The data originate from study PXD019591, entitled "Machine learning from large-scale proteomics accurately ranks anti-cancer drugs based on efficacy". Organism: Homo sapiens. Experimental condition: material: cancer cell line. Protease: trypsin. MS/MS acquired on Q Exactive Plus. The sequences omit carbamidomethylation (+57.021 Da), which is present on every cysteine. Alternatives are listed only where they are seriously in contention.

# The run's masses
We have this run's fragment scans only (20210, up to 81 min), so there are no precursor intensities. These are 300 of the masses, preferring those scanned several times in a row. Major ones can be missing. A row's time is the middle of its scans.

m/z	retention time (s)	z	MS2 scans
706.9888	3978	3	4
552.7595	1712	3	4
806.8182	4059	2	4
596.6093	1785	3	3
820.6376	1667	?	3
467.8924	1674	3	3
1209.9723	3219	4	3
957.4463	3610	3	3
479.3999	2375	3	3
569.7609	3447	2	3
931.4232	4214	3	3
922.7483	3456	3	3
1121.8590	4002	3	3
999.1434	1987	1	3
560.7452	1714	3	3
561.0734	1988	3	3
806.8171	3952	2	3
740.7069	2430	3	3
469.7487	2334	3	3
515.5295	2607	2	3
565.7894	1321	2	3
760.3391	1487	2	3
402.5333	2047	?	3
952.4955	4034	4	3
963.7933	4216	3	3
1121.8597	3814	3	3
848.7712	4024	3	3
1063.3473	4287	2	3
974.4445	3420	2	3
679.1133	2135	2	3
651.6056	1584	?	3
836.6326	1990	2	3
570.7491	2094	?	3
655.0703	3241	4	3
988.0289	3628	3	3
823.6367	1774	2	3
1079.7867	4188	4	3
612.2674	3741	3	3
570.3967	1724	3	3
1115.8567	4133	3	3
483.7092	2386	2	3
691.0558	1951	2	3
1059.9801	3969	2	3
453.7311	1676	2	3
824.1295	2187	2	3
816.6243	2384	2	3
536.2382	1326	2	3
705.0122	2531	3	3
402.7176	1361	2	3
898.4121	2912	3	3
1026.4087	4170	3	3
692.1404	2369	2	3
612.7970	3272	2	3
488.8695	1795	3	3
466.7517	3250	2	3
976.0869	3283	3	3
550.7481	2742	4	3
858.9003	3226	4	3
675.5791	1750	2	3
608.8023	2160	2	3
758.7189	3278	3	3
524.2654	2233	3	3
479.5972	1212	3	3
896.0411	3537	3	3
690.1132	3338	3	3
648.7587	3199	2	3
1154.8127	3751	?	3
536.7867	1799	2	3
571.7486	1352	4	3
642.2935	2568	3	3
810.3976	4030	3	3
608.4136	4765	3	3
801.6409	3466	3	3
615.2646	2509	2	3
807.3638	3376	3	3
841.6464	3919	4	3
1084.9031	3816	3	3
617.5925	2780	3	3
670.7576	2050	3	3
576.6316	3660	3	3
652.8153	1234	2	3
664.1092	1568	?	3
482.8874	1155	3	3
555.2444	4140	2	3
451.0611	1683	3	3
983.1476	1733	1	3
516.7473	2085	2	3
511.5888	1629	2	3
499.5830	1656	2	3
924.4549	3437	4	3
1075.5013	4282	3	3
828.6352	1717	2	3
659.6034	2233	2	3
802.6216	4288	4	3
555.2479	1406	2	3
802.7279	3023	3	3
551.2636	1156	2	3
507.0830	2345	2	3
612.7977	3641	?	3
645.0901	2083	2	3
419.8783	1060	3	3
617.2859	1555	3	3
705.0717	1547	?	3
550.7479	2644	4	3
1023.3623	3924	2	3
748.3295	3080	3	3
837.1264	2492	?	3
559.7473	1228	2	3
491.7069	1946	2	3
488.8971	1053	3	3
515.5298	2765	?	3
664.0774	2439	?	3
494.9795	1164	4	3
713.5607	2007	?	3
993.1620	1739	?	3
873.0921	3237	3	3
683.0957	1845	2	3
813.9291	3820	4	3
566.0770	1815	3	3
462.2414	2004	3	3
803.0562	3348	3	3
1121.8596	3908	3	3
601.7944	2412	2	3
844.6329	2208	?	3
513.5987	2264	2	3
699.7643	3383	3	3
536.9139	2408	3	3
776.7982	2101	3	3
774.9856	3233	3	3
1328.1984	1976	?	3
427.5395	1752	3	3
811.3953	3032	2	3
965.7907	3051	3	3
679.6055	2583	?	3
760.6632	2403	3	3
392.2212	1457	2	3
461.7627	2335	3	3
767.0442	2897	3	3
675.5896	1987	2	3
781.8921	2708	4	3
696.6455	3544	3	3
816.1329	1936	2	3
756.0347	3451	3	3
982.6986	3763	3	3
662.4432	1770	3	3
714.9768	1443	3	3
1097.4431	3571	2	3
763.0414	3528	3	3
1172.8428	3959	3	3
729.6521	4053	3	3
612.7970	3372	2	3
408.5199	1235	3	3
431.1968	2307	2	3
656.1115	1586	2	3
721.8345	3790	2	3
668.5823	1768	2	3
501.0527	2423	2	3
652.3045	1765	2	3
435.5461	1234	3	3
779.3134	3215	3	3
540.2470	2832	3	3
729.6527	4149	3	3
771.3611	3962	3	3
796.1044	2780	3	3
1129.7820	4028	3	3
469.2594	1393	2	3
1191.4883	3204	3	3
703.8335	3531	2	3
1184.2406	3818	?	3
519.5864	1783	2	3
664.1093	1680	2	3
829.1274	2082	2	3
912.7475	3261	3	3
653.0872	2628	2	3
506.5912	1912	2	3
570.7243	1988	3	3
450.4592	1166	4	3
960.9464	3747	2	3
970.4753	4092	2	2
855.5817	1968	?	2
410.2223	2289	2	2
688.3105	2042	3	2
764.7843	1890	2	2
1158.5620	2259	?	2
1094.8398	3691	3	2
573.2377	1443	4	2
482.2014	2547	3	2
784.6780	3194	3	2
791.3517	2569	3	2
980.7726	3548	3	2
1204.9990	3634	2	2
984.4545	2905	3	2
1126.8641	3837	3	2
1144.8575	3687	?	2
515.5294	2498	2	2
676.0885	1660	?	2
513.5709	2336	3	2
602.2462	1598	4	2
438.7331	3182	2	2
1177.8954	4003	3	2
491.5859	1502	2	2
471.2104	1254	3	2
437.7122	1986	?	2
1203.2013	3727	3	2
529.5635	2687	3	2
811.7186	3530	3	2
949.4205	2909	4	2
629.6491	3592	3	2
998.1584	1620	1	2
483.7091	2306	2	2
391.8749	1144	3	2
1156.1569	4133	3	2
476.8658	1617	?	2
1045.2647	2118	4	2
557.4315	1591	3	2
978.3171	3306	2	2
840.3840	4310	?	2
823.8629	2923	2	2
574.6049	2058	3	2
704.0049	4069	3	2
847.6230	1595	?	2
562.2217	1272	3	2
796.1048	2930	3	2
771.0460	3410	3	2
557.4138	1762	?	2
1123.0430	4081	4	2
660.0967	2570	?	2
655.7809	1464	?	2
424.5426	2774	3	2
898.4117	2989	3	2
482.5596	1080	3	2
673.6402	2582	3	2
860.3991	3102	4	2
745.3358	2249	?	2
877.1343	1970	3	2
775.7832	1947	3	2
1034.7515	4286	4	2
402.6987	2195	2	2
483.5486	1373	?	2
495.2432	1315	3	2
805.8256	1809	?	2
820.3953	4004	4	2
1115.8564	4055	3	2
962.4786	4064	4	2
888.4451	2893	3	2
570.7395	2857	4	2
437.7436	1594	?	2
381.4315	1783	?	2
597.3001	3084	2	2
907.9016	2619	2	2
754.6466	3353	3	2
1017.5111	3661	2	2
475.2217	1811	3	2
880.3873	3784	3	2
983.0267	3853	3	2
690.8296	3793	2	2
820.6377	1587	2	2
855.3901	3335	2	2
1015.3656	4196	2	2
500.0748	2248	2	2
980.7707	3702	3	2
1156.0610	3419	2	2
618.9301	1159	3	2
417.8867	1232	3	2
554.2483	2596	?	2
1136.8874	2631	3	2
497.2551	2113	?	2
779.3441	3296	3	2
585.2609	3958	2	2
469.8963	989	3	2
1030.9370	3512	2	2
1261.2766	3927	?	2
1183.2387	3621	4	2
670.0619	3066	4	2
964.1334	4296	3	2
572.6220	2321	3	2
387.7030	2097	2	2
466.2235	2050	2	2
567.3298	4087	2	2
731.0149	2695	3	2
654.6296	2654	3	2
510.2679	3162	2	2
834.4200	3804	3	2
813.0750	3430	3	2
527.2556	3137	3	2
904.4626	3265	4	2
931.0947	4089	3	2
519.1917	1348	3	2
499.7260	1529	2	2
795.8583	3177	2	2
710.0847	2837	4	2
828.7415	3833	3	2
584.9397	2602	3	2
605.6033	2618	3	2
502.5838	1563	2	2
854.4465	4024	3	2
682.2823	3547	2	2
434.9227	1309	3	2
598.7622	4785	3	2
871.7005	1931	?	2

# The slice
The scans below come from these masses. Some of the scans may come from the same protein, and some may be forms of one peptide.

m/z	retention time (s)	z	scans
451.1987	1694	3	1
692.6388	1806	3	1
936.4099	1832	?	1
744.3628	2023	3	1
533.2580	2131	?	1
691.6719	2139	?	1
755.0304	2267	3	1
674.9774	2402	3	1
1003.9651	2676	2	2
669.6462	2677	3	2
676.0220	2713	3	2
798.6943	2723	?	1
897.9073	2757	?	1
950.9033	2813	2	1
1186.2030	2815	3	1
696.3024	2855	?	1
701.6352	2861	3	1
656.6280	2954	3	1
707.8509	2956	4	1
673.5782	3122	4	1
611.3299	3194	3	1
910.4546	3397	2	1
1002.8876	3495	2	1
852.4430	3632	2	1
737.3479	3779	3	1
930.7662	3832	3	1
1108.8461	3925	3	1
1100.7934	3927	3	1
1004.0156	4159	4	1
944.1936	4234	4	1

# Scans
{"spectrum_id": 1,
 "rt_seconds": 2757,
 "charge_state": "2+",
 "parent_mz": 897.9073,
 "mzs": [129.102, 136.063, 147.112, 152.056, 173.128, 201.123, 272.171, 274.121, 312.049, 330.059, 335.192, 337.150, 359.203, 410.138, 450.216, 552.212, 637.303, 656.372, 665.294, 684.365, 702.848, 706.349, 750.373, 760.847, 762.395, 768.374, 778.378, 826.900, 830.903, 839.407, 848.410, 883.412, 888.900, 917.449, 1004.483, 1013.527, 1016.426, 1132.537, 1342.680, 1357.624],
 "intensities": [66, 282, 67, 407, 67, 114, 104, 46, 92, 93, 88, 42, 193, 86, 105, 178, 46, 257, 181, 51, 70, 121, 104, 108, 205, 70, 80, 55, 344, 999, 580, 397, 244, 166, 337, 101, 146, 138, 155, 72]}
Likeliest peptide: TPSS[Phospho]PLQSCTPSLSPR
Match confidence: likely, 65%
Close rivals: T[Phospho]PSSPLQSCTPSLSPR (long shot, 30%)
Peak assignments (best match): y2 (272.171), y3 (359.203), y6 (656.372), y13-H3PO4++ (706.349), prec-H2O++ (888.900), y8 (917.449), y9 (1004.483), y10 (1132.537), y12 (1342.680)
Probably co-isolated: AAMYDIIS[Phospho]SPSKDSTK, 2+, precursor 897.40. Ions: y1 (147.112), b3 (274.121), y3 (335.192), y4 (450.216), b5 (552.212), b6 (665.294), y7 (762.395), b7 (778.378), y9 (1016.426), y12 (1357.624)

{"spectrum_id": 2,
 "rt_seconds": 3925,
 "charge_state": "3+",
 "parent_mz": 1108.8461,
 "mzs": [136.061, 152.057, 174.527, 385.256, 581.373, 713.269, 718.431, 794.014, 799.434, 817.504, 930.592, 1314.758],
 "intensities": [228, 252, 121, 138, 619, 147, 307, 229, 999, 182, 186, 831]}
Likeliest peptide: unknown

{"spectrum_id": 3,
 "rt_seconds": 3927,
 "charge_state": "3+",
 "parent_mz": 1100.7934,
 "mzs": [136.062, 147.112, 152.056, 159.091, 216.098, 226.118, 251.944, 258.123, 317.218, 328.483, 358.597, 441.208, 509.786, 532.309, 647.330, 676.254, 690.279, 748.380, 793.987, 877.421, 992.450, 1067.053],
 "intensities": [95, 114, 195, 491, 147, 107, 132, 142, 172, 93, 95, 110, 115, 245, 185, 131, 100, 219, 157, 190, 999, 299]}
Likeliest peptide: WAYNNSDGGTAWISQES[Phospho]FDVDETDSGAGLK
Match confidence: long shot, 30%
Close rivals: WAYNNSDGGTAWIS[Phospho]QESFDVDETDSGAGLK (long shot, 20%); WAYNNS[Phospho]DGGTAWISQESFDVDETDSGAGLK (long shot, 20%); WAYNNSDGGT[Phospho]AWISQESFDVDETDSGAGLK (long shot, 10%)
Peak assignments (best match): y1 (147.112), imm(W) (159.091), internal-SQ (216.098), b2 (258.123), y3 (317.218), y6 (532.309), y7 (647.330), y8 (748.380), y9 (877.421), y10 (992.450)

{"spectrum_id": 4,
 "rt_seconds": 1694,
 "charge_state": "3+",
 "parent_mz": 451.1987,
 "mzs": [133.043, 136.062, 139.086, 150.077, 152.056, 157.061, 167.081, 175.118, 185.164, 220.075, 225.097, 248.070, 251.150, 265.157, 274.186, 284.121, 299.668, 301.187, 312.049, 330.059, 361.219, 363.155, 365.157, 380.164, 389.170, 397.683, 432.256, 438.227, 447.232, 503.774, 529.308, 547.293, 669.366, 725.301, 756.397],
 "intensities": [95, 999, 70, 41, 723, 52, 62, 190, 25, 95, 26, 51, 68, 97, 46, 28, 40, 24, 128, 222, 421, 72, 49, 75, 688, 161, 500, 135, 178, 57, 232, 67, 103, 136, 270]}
Likeliest peptide: CSLHSAS[Phospho]PASVR
Match confidence: likely, 80%
Close rivals: CSLHS[Phospho]ASPASVR (long shot, 20%)
Peak assignments (best match): a1 (133.043), y1 (175.118), a2 (220.075), internal-HS (225.097), b2 (248.070), internal-LH (251.150), y5++ (265.157), y2 (274.186), b5-H2O++ (284.121), y6-H3PO4++ (299.668), y3 (361.219), b7-H3PO4++ (363.155), y4 (432.256), y9-H3PO4++ (447.232), y10-H3PO4++ (503.774), y5 (529.308), y11-H3PO4++ (547.293), y7-H3PO4 (669.366), b7-H3PO4 (725.301), y8-H3PO4 (756.397)

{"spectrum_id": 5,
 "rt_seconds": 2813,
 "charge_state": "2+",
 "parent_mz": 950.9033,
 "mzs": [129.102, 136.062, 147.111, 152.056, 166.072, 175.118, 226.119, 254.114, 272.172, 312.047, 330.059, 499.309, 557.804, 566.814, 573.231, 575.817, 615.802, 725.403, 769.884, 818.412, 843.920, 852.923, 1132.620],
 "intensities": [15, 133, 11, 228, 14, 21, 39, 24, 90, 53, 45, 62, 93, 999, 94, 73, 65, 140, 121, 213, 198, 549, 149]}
Likeliest peptide: S[Phospho]PSFGDPQLS[Phospho]PEARPR
Match confidence: very likely, 95%
Close rivals: nothing close
Peak assignments: y1 (175.118), internal-PQ (226.119), b3-H3PO4 (254.114), y2 (272.172), y4 (499.309), y10-H3PO4++ (566.814), b6-H3PO4 (573.231), y10++ (615.802), y6 (725.403), y14-H3PO4++ (769.884), y15-H3PO4++ (818.412), y10-H3PO4 (1132.620)

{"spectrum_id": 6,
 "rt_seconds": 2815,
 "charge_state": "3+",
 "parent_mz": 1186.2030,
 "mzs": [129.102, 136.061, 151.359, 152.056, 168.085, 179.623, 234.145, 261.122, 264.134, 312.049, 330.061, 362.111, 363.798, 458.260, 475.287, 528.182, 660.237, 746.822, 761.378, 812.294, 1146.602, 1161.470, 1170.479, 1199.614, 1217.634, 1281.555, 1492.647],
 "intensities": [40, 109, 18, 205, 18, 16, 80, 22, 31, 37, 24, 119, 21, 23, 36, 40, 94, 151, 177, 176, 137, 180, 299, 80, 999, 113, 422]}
Likeliest peptide: KPYVSLAQQMAPPS[Phospho]PSNSTPNSSSGSN[Deamidated]GNDQLSK
Match confidence: toss-up, 60%
Close rivals: nothing close
Peak assignments: y1-H2O (129.102), y2 (234.145), internal-PY (261.122), internal-PPS[Phospho] (362.111), y4-NH3 (458.260), y4 (475.287), internal-PPS[Phospho]PSN (660.237), y15++ (746.822), y7 (761.378), b10 (1146.602), y23-H2O++ (1161.470), y23++ (1170.479), b11-H2O (1199.614), b11 (1217.634), y13 (1281.555), y15 (1492.647)

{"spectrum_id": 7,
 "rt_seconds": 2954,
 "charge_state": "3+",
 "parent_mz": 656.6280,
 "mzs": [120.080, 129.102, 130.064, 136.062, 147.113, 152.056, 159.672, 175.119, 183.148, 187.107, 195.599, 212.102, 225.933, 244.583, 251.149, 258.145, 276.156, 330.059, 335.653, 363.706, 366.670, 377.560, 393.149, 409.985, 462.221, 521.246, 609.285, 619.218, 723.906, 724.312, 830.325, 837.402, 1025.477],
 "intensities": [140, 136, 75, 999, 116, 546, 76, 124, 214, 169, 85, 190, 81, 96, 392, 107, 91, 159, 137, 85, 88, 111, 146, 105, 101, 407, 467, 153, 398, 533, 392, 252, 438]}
Likeliest peptide: LHS[Phospho]SNPNLSTLDFGEEK
Match confidence: toss-up, 60%
Close rivals: LHSS[Phospho]NPNLSTLDFGEEK (long shot, 35%)
Peak assignments (best match): imm(F) (120.080), y1-H2O (129.102), y1 (147.113), internal-NP (212.102), b2 (251.149), y2-H2O (258.145), y2 (276.156), b7-H3PO4++ (366.670), y4 (462.221), b5-H3PO4 (521.246), y5 (609.285), b5 (619.218), y6 (724.312), b7 (830.325), y7 (837.402), y9 (1025.477)

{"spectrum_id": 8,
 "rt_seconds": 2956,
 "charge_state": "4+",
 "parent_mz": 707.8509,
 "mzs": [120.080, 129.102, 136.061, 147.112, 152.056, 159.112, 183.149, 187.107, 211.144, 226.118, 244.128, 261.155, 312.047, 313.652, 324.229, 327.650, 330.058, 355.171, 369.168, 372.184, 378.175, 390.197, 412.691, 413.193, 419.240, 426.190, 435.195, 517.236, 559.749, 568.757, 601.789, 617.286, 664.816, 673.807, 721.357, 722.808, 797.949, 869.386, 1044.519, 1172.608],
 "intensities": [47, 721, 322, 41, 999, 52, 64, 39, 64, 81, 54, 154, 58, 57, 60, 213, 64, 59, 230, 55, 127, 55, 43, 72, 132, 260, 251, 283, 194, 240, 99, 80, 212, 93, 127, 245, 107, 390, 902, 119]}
Likeliest peptide: RTGSDHTNPTS[Phospho]PLLVKPSDLLEENK
Match confidence: very likely, 90%
Close rivals: RTGSDHTNPT[Phospho]SPLLVKPSDLLEENK (long shot, 10%)
Peak assignments (best match): y1-H2O (129.102), y1 (147.112), internal-PL-CO (183.149), internal-PL (211.144), y2-NH3 (244.128), y2 (261.155), internal-PLL (324.229), b6++ (327.650), b7-H2O++ (369.168), y3-H2O (372.184), b7++ (378.175), y3 (390.197), b8-H2O++ (426.190), b8++ (435.195), b5 (517.236), b11-H3PO4++ (568.757), b12-H3PO4++ (617.286), b13++ (722.808), y14++ (797.949), b8 (869.386), y9 (1044.519), y10 (1172.608)

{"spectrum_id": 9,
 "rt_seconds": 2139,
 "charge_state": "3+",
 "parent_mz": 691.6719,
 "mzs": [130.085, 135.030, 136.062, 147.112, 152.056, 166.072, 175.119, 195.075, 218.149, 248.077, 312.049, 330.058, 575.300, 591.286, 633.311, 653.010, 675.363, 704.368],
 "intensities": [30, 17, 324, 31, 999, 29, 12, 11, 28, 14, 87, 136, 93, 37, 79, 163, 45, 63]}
Likeliest peptide: RYPSSISSS[Phospho]PQKDLTQAK
Match confidence: toss-up, 55%
Close rivals: RYPSSISS[Phospho]SPQKDLTQAK (long shot, 15%); RYPSSIS[Phospho]SSPQKDLTQAK (long shot, 15%)
Peak assignments (best match): y1-NH3 (130.085), y1 (147.112), y2 (218.149), b5 (591.286), y6 (675.363), b6 (704.368)

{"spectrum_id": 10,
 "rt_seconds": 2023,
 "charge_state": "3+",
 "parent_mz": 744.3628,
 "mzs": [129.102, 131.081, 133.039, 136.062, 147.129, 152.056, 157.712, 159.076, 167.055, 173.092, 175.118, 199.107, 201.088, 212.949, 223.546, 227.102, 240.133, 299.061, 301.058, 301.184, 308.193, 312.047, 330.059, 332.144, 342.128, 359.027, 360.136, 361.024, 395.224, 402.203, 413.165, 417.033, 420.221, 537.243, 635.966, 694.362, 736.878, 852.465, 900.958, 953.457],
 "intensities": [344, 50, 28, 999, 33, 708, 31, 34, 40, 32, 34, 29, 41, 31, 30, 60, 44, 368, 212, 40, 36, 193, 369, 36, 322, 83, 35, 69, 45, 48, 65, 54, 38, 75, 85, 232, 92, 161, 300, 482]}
Likeliest peptide: unassigned

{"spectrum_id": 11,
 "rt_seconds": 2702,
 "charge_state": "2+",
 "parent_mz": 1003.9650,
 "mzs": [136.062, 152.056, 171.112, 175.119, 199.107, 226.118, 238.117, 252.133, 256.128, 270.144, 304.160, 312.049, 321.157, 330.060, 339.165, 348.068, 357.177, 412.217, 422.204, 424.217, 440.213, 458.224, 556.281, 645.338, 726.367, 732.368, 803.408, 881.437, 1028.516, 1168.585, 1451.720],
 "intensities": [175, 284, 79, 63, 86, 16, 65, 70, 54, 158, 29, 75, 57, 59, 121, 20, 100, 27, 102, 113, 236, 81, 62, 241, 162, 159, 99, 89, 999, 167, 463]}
Likeliest peptide: TPASTPVSGT[Phospho]PQASPMIER
Match confidence: very likely, 95%
Close rivals: nothing close
Peak assignments: a2 (171.112), y1 (175.119), b2 (199.107), internal-PQ (226.118), internal-PAS-H2O (238.117), b3-H2O (252.133), internal-PAS (256.128), b3 (270.144), y2 (304.160), b4-H2O (339.165), b4 (357.177), b5-H2O (440.213), b5 (458.224), y10-H3PO4++ (556.281), y5 (645.338), y14-H3PO4++ (726.367), y6 (732.368), y7 (803.408), b10-H3PO4 (881.437), y9 (1028.516), y11-H3PO4 (1168.585), y14-H3PO4 (1451.720)

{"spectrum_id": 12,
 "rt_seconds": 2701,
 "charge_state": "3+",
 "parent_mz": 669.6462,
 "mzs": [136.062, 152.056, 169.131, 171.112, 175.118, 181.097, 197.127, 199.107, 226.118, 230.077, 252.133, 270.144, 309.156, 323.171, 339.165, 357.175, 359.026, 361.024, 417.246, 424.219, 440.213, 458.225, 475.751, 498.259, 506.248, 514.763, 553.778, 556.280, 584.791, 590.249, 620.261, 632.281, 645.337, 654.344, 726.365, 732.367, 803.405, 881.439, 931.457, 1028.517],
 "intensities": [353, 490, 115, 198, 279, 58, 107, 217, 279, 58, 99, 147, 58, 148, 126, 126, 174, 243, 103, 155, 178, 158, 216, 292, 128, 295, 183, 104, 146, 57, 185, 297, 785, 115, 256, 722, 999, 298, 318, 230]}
The same neutral mass as scan 11, in a different charge state and at about the same time. Recurring here: scan 11's b3, b4, b5, y1, y5, y6, y7 and y9.
Likeliest peptide: TPASTPVSGT[Phospho]PQASPMIER
Match confidence: very likely, 95%
Close rivals: nothing close
Peak assignments: internal-PV-CO (169.131), a2 (171.112), y1 (175.118), b2-H2O (181.097), internal-PV (197.127), b2 (199.107), internal-PQ (226.118), b3-H2O (252.133), b3 (270.144), y5++ (323.171), b4-H2O (339.165), b4 (357.175), y3 (417.246), b5-H2O (440.213), b5 (458.225), y9-NH3++ (506.248), y9++ (514.763), y10-H3PO4++ (556.280), y11-H3PO4++ (584.791), y5 (645.337), b7 (654.344), y14-H3PO4++ (726.365), y6 (732.367), y7 (803.405), b10-H3PO4 (881.439), y8 (931.457), y9 (1028.517)

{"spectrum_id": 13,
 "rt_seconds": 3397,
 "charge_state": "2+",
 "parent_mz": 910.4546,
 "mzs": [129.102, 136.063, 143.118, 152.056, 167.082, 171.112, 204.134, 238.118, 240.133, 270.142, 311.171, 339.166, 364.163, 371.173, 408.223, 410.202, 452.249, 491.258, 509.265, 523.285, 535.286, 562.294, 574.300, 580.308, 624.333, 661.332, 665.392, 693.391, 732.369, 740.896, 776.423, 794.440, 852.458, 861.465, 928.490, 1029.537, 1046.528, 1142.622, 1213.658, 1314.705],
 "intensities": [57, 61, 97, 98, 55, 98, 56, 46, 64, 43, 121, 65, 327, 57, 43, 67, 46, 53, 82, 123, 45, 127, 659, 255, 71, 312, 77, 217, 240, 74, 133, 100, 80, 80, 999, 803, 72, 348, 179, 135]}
Likeliest peptide: GLAS[Phospho]PTAITPVASPICGK
Match confidence: near certain, 99%
Close rivals: nothing close
Peak assignments: y1-H2O (129.102), a2 (143.118), b2 (171.112), y2 (204.134), internal-PTA (270.142), b4-H3PO4 (311.171), y3 (364.163), internal-PIC (371.173), b5-H3PO4 (408.223), internal-PVASP (452.249), b6-H3PO4 (509.265), y5 (574.300), b7-H3PO4 (580.308), y6 (661.332), b8-H3PO4 (693.391), y7 (732.369), y15-H3PO4++ (740.896), b9-H3PO4 (794.440), prec-H3PO4++ (861.465), y9 (928.490), y10 (1029.537), y11 (1142.622), y12 (1213.658), y13 (1314.705)

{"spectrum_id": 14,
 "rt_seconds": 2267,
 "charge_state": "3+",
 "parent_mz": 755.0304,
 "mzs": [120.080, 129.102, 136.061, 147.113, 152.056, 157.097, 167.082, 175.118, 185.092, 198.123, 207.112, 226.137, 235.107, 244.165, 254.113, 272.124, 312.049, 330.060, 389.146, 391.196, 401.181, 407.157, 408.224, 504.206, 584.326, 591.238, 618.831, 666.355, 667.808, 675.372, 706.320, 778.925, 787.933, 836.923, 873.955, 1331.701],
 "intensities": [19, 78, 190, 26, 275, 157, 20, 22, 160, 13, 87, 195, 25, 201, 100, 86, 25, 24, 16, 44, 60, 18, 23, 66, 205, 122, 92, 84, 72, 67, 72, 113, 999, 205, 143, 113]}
Likeliest peptide: SPSFGDPQLS[Phospho]PEARPSTGKPK
Match confidence: very likely, 90%
Close rivals: nothing close
Peak assignments: imm(F) (120.080), y1-H2O (129.102), y1 (147.113), a2 (157.097), b2-H2O (167.082), b2 (185.092), internal-SF-CO (207.112), internal-SF (235.107), y2 (244.165), b3-H2O (254.113), b3 (272.124), b4-H2O (401.181), internal-SFGD (407.157), internal-PSFGD (504.206), y11++ (584.326), b6 (591.238), y12-H3PO4++ (618.831), y15-H3PO4++ (787.933), y15++ (836.923), y17-H3PO4++ (873.955)

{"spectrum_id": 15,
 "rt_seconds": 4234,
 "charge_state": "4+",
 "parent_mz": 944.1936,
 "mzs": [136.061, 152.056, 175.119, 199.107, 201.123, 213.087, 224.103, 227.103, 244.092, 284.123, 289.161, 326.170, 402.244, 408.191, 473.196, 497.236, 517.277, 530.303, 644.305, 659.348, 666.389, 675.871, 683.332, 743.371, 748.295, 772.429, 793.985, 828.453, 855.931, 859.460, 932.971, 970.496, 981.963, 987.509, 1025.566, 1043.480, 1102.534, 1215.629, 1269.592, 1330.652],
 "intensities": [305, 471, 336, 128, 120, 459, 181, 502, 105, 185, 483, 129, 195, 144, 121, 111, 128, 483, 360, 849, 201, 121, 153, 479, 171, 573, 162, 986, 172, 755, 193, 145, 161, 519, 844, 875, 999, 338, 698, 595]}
Likeliest peptide: none found

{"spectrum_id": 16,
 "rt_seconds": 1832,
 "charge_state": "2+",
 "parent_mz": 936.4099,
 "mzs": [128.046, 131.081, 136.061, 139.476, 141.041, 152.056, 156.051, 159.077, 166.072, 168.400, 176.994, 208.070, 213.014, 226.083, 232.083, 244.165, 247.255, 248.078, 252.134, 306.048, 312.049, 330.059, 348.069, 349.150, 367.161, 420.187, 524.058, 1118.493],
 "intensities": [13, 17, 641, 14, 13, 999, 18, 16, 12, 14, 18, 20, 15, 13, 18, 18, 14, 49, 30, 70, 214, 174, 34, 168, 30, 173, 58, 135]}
Likeliest peptide: [Gln->pyro-Glu]-QPASAQSTPSTTPHSS[Phospho]PK
Match confidence: long shot, 25%
Close rivals: [Gln->pyro-Glu]-QPASAQSTPSTT[Phospho]PHSSPK (long shot, 15%); [Gln->pyro-Glu]-QPASAQSTPSTTPHS[Phospho]SPK (long shot, 10%)
Peak assignments (best match): y2 (244.165), a3 (252.134), b4-H2O (349.150), b4 (367.161), b5-H2O (420.187), y10 (1118.493)

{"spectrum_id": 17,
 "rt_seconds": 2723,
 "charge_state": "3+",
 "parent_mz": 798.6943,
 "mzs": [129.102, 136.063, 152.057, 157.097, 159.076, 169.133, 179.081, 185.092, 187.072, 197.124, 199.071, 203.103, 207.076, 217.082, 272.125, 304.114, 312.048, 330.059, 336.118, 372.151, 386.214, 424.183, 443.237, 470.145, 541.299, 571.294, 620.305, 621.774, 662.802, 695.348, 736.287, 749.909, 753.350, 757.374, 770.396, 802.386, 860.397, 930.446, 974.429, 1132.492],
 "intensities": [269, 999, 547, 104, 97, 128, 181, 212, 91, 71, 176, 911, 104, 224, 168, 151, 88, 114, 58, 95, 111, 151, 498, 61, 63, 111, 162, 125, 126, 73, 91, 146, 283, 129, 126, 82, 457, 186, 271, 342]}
Likeliest peptide: VGDST[Phospho]PVSEKPVSAAVDANASESP
Match confidence: toss-up, 50%
Close rivals: VGDS[Phospho]TPVSEKPVSAAVDANASESP (long shot, 20%); VGDSTPVSEKPVS[Phospho]AAVDANASESP (long shot, 10%); VGDSTPVS[Phospho]EKPVSAAVDANASESP (long shot, 5%)
Peak assignments (best match): a2 (129.102), b2 (157.097), y2-H2O (185.092), y2 (203.103), b3 (272.125), internal-SES (304.114), internal-DANA (372.151), internal-PVSEK (541.299), b7 (736.287), b15++ (753.350), b17++ (860.397)

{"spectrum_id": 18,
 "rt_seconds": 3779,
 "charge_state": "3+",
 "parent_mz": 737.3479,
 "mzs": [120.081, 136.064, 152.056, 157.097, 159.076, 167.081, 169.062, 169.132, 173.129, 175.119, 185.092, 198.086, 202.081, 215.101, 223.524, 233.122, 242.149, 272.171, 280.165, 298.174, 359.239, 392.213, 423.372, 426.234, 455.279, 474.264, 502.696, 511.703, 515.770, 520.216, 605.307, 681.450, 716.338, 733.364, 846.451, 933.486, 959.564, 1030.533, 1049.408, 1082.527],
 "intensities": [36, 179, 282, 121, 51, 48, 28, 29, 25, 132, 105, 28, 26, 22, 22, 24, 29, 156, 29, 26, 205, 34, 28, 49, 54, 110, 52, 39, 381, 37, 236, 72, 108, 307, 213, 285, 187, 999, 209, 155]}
Likeliest peptide: SNS[Phospho]PTHYSLLPSLQMDALR
Match confidence: likely, 70%
Close rivals: SNSPTHYS[Phospho]LLPSLQMDALR (long shot, 15%); SNSPT[Phospho]HYSLLPSLQMDALR (long shot, 10%)
Peak assignments (best match): internal-PS-CO (157.097), internal-PS-H2O (167.081), y1 (175.119), internal-PS (185.092), b2 (202.081), internal-LQ (242.149), internal-LPS-H2O (280.165), internal-LPS (298.174), y3 (359.239), internal-PSLQ (426.234), y4 (474.264), y9++ (515.770), y5 (605.307), y6-NH3 (716.338), y6 (733.364), y7 (846.451), y8 (933.486), y9 (1030.533), b9-H2O (1049.408), b10-H3PO4 (1082.527)

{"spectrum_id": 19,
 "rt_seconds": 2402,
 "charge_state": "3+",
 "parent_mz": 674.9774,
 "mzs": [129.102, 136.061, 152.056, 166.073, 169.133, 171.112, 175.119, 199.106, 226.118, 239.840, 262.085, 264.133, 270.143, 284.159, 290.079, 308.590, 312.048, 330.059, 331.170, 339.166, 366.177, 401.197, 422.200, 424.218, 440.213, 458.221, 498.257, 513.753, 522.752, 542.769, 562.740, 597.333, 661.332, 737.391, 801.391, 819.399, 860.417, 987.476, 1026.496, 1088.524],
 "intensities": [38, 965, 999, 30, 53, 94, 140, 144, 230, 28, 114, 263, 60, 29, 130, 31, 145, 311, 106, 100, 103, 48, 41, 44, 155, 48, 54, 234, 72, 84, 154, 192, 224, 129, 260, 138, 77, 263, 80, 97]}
Against scan 12, the neutral mass is about 15.99 Da heavier. Shared peaks include scan 12's b2, b3, b5 and y1. Shifted by that mass, divided by the ion's charge: that scan's y5 to 661.332, y5++ to 331.170.
Likeliest peptide: TPASTPVSGTPQAS[Phospho]PM[Oxidation]IER
Match confidence: very likely, 90%
Close rivals: nothing close
Peak assignments: a2 (171.112), y1 (175.119), b2 (199.106), b3 (270.143), internal-PVS (284.159), y5++ (331.170), b4-H2O (339.166), y7-H3PO4++ (401.197), b5-H2O (440.213), b5 (458.221), y9-H3PO4++ (513.753), y9++ (562.740), y5-CH4SO (597.333), y5 (661.332), y7-H3PO4 (801.391), y9-H3PO4 (1026.496)

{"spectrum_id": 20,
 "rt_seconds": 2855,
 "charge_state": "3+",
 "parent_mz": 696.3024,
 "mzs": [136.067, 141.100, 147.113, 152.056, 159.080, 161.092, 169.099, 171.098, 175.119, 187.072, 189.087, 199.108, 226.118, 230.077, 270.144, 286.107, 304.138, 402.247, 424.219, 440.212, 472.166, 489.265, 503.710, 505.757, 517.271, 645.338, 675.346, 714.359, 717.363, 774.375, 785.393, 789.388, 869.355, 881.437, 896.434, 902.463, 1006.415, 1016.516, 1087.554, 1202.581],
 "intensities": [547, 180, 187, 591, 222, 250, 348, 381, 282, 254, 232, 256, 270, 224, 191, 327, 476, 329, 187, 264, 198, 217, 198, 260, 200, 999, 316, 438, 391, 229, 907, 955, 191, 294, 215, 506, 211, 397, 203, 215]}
Likeliest peptide: TPASTPVSGT[Phospho]PQAS[Phospho]PMIER
Match confidence: long shot, 30%
Close rivals: TPAST[Phospho]PVSGTPQAS[Phospho]PMIER (long shot, 25%); TPASTPVS[Phospho]GTPQAS[Phospho]PMIER (long shot, 15%); TPAS[Phospho]TPVSGTPQAS[Phospho]PMIER (long shot, 15%)
Peak assignments (best match): y1 (175.119), b2 (199.108), b3 (270.144), b5-H2O (440.212), y9-H3PO4++ (505.757), y5 (645.338), y6-H3PO4 (714.359), y7-H3PO4 (785.393), b10-H3PO4 (881.437)

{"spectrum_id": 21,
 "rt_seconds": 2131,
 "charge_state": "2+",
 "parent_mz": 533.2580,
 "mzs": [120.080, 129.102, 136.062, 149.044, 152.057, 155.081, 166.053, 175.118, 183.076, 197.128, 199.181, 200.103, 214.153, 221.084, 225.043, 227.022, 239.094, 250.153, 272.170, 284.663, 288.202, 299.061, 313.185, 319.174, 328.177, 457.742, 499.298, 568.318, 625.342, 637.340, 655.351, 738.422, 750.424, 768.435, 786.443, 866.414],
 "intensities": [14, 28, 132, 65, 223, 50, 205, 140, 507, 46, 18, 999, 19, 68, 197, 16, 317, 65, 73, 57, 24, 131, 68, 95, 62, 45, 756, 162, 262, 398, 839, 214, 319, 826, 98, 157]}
Likeliest peptide: AQISS[Phospho]PNLR
Match confidence: near certain, 99%
Close rivals: nothing close
Peak assignments: y1 (175.118), b2-NH3 (183.076), b2 (200.103), y4++ (250.153), y5-H3PO4++ (284.663), y2 (288.202), b3 (313.185), y6-H3PO4++ (328.177), y4 (499.298), y5-H3PO4 (568.318), y6-H3PO4 (655.351), y7-H3PO4 (768.435), y7 (866.414)

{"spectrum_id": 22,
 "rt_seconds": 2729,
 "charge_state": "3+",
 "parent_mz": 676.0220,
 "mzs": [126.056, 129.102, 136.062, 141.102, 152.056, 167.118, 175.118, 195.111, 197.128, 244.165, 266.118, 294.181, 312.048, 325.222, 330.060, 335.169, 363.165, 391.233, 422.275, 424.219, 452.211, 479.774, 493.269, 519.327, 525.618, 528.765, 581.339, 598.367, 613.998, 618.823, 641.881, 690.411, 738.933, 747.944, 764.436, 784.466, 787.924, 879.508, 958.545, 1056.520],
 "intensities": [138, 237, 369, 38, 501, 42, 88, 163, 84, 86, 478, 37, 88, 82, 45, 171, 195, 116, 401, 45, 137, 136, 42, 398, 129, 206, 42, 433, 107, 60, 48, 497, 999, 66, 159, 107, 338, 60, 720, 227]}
Likeliest peptide: EGPPAPPPVKPPPS[Phospho]PVNIR
Match confidence: very likely, 90%
Close rivals: nothing close
Peak assignments: internal-PP-CO (167.118), y1 (175.118), internal-PP (195.111), internal-PV (197.128), internal-PPV (294.181), internal-PVK (325.222), b4-H2O (363.165), internal-PPPV (391.233), internal-PPVK (422.275), a5 (424.219), b5 (452.211), y9-H3PO4++ (479.774), internal-PPPVK (519.327), y9++ (528.765), y5-NH3 (581.339), y5 (598.367), y17+++ (613.998), y12-H3PO4++ (641.881), y13-H3PO4++ (690.411), y14-H3PO4++ (738.933), y7-H3PO4 (764.436), y14++ (787.924), y9-H3PO4 (958.545), y9 (1056.520)

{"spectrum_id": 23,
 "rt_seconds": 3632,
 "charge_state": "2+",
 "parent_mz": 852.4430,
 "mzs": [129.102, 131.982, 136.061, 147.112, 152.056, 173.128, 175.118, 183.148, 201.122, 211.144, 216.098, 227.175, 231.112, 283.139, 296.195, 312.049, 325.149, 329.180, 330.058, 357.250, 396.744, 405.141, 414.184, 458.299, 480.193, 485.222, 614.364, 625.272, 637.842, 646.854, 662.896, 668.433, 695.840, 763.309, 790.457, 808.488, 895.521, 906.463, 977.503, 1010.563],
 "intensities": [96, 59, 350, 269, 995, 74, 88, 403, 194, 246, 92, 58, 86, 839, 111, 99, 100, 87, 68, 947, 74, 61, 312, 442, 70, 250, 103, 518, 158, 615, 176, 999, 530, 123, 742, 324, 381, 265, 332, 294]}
Likeliest peptide: ISLPGQMAGT[Phospho]PITPLK
Match confidence: near certain, 99%
Close rivals: nothing close
Peak assignments: y1-H2O (129.102), y1 (147.112), a2 (173.128), internal-LP-CO (183.148), b2 (201.122), internal-LP (211.144), internal-PGQ (283.139), b3-H2O (296.195), y3 (357.250), y4 (458.299), y13-H3PO4++ (646.854), y6 (668.433), y13++ (695.840), y8-H3PO4 (808.488), y8 (906.463), y9 (977.503), y10-H3PO4 (1010.563)

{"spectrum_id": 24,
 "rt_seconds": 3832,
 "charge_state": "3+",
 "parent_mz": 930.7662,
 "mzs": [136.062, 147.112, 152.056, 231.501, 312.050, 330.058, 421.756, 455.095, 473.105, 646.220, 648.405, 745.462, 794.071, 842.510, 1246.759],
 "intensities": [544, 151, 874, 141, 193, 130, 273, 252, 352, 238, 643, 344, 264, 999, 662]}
Likeliest peptide: ESEVCPVPTNS[Phospho]PS[Phospho]PPPLPPPPPLPK
Match confidence: long shot, 20%
Close rivals: ES[Phospho]EVCPVPTNSPS[Phospho]PPPLPPPPPLPK (long shot, 15%); ES[Phospho]EVCPVPTNS[Phospho]PSPPPLPPPPPLPK (long shot, 15%)
Peak assignments (best match): y1 (147.112), y8++ (421.756), y6 (648.405), y7 (745.462), y8 (842.510), y12 (1246.759)

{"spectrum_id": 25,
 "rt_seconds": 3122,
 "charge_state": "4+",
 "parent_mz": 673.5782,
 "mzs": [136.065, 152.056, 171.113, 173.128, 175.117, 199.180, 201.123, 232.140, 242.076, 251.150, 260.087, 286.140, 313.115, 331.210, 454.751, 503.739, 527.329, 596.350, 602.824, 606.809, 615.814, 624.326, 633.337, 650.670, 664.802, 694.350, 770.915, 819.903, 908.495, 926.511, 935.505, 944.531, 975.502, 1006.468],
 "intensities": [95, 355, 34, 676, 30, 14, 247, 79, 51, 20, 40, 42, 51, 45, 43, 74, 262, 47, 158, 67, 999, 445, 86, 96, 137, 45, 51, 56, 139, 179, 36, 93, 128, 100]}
Likeliest peptide: SLLGDSAPTLHLNKGT[Phospho]PSQS[Phospho]PVVGR
Match confidence: likely, 65%
Close rivals: SLLGDSAPT[Phospho]LHLNKGTPSQS[Phospho]PVVGR (long shot, 15%); SLLGDS[Phospho]APTLHLNKGTPSQS[Phospho]PVVGR (long shot, 5%)
Peak assignments (best match): a2 (173.128), y1 (175.117), b2 (201.123), y2 (232.140), internal-GDS-H2O (242.076), internal-GDS (260.087), internal-LGD (286.140), y3 (331.210), y9-H3PO4++ (454.751), y9++ (503.739), y5 (527.329), y6-H3PO4 (596.350), y15-H3PO4++ (819.903), y9-H3PO4 (908.495), y18-H3PO4++ (975.502), y9 (1006.468)

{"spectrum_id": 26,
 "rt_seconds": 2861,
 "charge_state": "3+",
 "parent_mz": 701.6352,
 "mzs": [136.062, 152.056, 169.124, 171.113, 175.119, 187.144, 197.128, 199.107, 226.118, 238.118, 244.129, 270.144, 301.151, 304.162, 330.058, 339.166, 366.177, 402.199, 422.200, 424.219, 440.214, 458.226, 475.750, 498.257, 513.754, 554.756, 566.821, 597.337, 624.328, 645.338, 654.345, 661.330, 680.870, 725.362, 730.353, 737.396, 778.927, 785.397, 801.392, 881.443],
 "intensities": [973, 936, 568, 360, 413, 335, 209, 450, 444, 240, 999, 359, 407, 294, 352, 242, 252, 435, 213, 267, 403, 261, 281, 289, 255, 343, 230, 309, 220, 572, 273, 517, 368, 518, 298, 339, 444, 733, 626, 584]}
Against scan 19, this peptide measures about 79.97 Da heavier. The peaks in common include scan 19's b2, b3, b5, y1 and y5.
Likeliest peptide: TPASTPVSGT[Phospho]PQAS[Phospho]PM[Oxidation]IER
Match confidence: likely, 65%
Close rivals: TPASTPVS[Phospho]GTPQAS[Phospho]PM[Oxidation]IER (long shot, 30%)
Peak assignments (best match): a2 (171.113), y1 (175.119), b2 (199.107), internal-VSG-H2O (226.118), internal-VSG (244.129), b3 (270.144), y2 (304.162), b4-H2O (339.166), b5-H2O (440.214), b5 (458.226), y9-H3PO4++ (513.754), y5-CH4SO (597.337), b7 (654.345), y5 (661.330), y6-H3PO4 (730.353), y7-H3PO4 (801.392), b10-H3PO4 (881.443)

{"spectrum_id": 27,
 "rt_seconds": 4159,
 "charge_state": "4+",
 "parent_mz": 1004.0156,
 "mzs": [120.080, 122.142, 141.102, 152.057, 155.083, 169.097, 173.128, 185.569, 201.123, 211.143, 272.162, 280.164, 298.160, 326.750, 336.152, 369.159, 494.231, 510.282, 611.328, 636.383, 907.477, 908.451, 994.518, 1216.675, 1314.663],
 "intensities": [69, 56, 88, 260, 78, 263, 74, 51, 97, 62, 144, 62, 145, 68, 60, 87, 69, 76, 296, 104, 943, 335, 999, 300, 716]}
Likeliest peptide: APPLTRPMS[Phospho]LAVPGLTGGAGPAEPLSPAMSISPQATYLSK at M+1
Match confidence: toss-up, 55%
Close rivals: nothing close
Peak assignments: a2 (141.102), internal-PG (155.083), b2 (169.097), internal-LS-CO (173.128), internal-LS (201.123), internal-PL (211.143), internal-GLT (272.162), y4 (510.282), y5 (611.328), b6 (636.383), y8 (907.477), y9 (994.518), b12-H3PO4 (1216.675), b12 (1314.663)

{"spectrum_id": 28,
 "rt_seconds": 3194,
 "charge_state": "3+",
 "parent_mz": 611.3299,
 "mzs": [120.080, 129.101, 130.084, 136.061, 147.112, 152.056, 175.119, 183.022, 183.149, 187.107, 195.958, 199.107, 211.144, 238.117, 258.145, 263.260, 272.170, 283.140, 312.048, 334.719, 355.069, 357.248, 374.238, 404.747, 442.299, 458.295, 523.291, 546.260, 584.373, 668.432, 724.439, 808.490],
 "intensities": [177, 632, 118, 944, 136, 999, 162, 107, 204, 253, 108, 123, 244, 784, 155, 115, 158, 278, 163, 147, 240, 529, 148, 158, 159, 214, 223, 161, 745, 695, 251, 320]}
Compared with scan 23, this peptide measures about 128.10 Da heavier. Recurring here: that scan's y1, y3, y4 and y6.
Likeliest peptide: KISLPGQMAGT[Phospho]PITPLK
Match confidence: very likely, 90%
Close rivals: nothing close
Peak assignments: y1-H2O (129.101), y1-NH3 (130.084), y1 (147.112), internal-PGQ (283.140), y6++ (334.719), y3 (357.248), y8-H3PO4++ (404.747), b4 (442.299), y4 (458.295), y10-NH3++ (546.260), y6 (668.432), b7 (724.439), y8-H3PO4 (808.490)

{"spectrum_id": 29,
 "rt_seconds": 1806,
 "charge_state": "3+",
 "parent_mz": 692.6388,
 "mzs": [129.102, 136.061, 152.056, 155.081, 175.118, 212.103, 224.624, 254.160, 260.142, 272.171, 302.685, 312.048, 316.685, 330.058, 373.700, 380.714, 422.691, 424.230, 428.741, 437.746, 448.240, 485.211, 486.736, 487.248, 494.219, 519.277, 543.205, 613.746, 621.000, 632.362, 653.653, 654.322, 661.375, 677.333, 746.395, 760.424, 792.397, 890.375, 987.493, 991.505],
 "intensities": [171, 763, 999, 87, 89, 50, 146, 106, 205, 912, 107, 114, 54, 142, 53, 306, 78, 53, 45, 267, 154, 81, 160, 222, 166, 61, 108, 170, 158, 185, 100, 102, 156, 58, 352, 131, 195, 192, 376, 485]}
Likeliest peptide: RGPHALQSSGPPSTPS[Phospho]S[Phospho]PR
Match confidence: long shot, 35%
Close rivals: RGPHALQSSGPPST[Phospho]PSS[Phospho]PR (long shot, 35%); RGPHALQSSGPPS[Phospho]TPSS[Phospho]PR (long shot, 15%)
Peak assignments (best match): internal-GP (155.081), y1 (175.118), b4++ (224.624), y2-H2O (254.160), b5++ (260.142), y2 (272.171), b6++ (316.685), b7++ (380.714), b8++ (424.230), b4 (448.240), b10-H2O++ (487.248), y9-H3PO4++ (494.219), b5 (519.277), y9++ (543.205), b6 (632.362), b7 (760.424), y8-H3PO4 (890.375), b10 (991.505)

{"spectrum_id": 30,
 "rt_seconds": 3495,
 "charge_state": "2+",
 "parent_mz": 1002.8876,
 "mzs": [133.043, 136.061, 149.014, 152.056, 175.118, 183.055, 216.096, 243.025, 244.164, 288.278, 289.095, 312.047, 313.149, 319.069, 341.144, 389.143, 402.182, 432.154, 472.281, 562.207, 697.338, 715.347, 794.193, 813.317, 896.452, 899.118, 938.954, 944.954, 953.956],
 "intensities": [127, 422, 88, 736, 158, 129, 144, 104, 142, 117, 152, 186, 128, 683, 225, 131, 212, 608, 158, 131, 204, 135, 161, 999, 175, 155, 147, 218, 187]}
Likeliest peptide: no peptide assigned

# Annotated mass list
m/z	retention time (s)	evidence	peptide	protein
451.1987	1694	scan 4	CSLHSAS[Phospho]PASVR (site uncertain)	NHSL3
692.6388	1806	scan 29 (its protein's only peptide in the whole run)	RGPHALQSSGPPSTPS[Phospho]S[Phospho]PR (site uncertain)	HIVEP2 (rests on one peptide)
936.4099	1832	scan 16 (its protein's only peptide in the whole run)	[Gln->pyro-Glu]-QPASAQSTPSTTPHSS[Phospho]PK (only a guess)	KIAA1191, if the peptide is right (rests on one peptide)
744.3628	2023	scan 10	not assigned	-
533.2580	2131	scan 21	AQISS[Phospho]PNLR	SH3PXD2A
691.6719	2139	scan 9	RYPSSISSS[Phospho]PQKDLTQAK (site uncertain)	UBAP2L
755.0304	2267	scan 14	SPSFGDPQLS[Phospho]PEARPSTGKPK	SVIL
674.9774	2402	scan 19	TPASTPVSGTPQAS[Phospho]PM[Oxidation]IER	BAIAP2L1
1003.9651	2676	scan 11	TPASTPVSGT[Phospho]PQASPMIER	BAIAP2L1
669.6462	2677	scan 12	TPASTPVSGT[Phospho]PQASPMIER	BAIAP2L1
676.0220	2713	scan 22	EGPPAPPPVKPPPS[Phospho]PVNIR	WIPF2
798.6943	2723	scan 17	VGDST[Phospho]PVSEKPVSAAVDANASESP (site uncertain)	GORASP2
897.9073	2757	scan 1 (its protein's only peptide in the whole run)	TPSS[Phospho]PLQSCTPSLSPR (site uncertain)	ACD (rests on one peptide)
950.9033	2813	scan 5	S[Phospho]PSFGDPQLS[Phospho]PEARPR	a variant or close relative of SVIL
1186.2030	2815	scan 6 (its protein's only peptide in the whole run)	KPYVSLAQQMAPPS[Phospho]PSNSTPNSSSGSN[Deamidated]GNDQLSK (uncertain)	RBMS2, if the peptide is right (rests on one peptide)
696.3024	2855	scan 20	TPASTPVSGT[Phospho]PQAS[Phospho]PMIER (site uncertain)	BAIAP2L1
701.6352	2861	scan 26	TPASTPVSGT[Phospho]PQAS[Phospho]PM[Oxidation]IER (site uncertain)	BAIAP2L1
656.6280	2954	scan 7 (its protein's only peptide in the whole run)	LHS[Phospho]SNPNLSTLDFGEEK (site uncertain)	OSBPL3 (rests on one peptide)
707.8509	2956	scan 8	RTGSDHTNPTS[Phospho]PLLVKPSDLLEENK (site uncertain)	REPS1
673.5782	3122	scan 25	SLLGDSAPTLHLNKGT[Phospho]PSQS[Phospho]PVVGR (site uncertain)	AGFG1
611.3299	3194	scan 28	KISLPGQMAGT[Phospho]PITPLK	GORASP2
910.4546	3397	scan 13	GLAS[Phospho]PTAITPVASPICGK	SVIL
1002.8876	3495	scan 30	not assigned	-
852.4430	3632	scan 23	ISLPGQMAGT[Phospho]PITPLK	GORASP2
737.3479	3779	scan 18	SNS[Phospho]PTHYSLLPSLQMDALR (site uncertain)	CNKSR2
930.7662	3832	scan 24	ESEVCPVPTNS[Phospho]PS[Phospho]PPPLPPPPPLPK (only a guess)	ZBTB21, if the peptide is right
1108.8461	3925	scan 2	not assigned	-
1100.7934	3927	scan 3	WAYNNSDGGTAWISQES[Phospho]FDVDETDSGAGLK (site uncertain)	DFFA
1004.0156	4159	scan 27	APPLTRPMS[Phospho]LAVPGLTGGAGPAEPLSPAMSISPQATYLSK at M+1 (uncertain)	NHSL3, if the peptide is right
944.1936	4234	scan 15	not assigned	-

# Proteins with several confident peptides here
- Scans 5, 13 and 14: 3 peptides of Supervillin (SVIL, O95425) or of its close relatives.
- Scans 17, 23 and 28: 3 peptides of Golgi reassembly-stacking protein 2 (GORASP2, Q9H8Y8). These scans cover residues 212-228 and 429-452 of its 452 residues.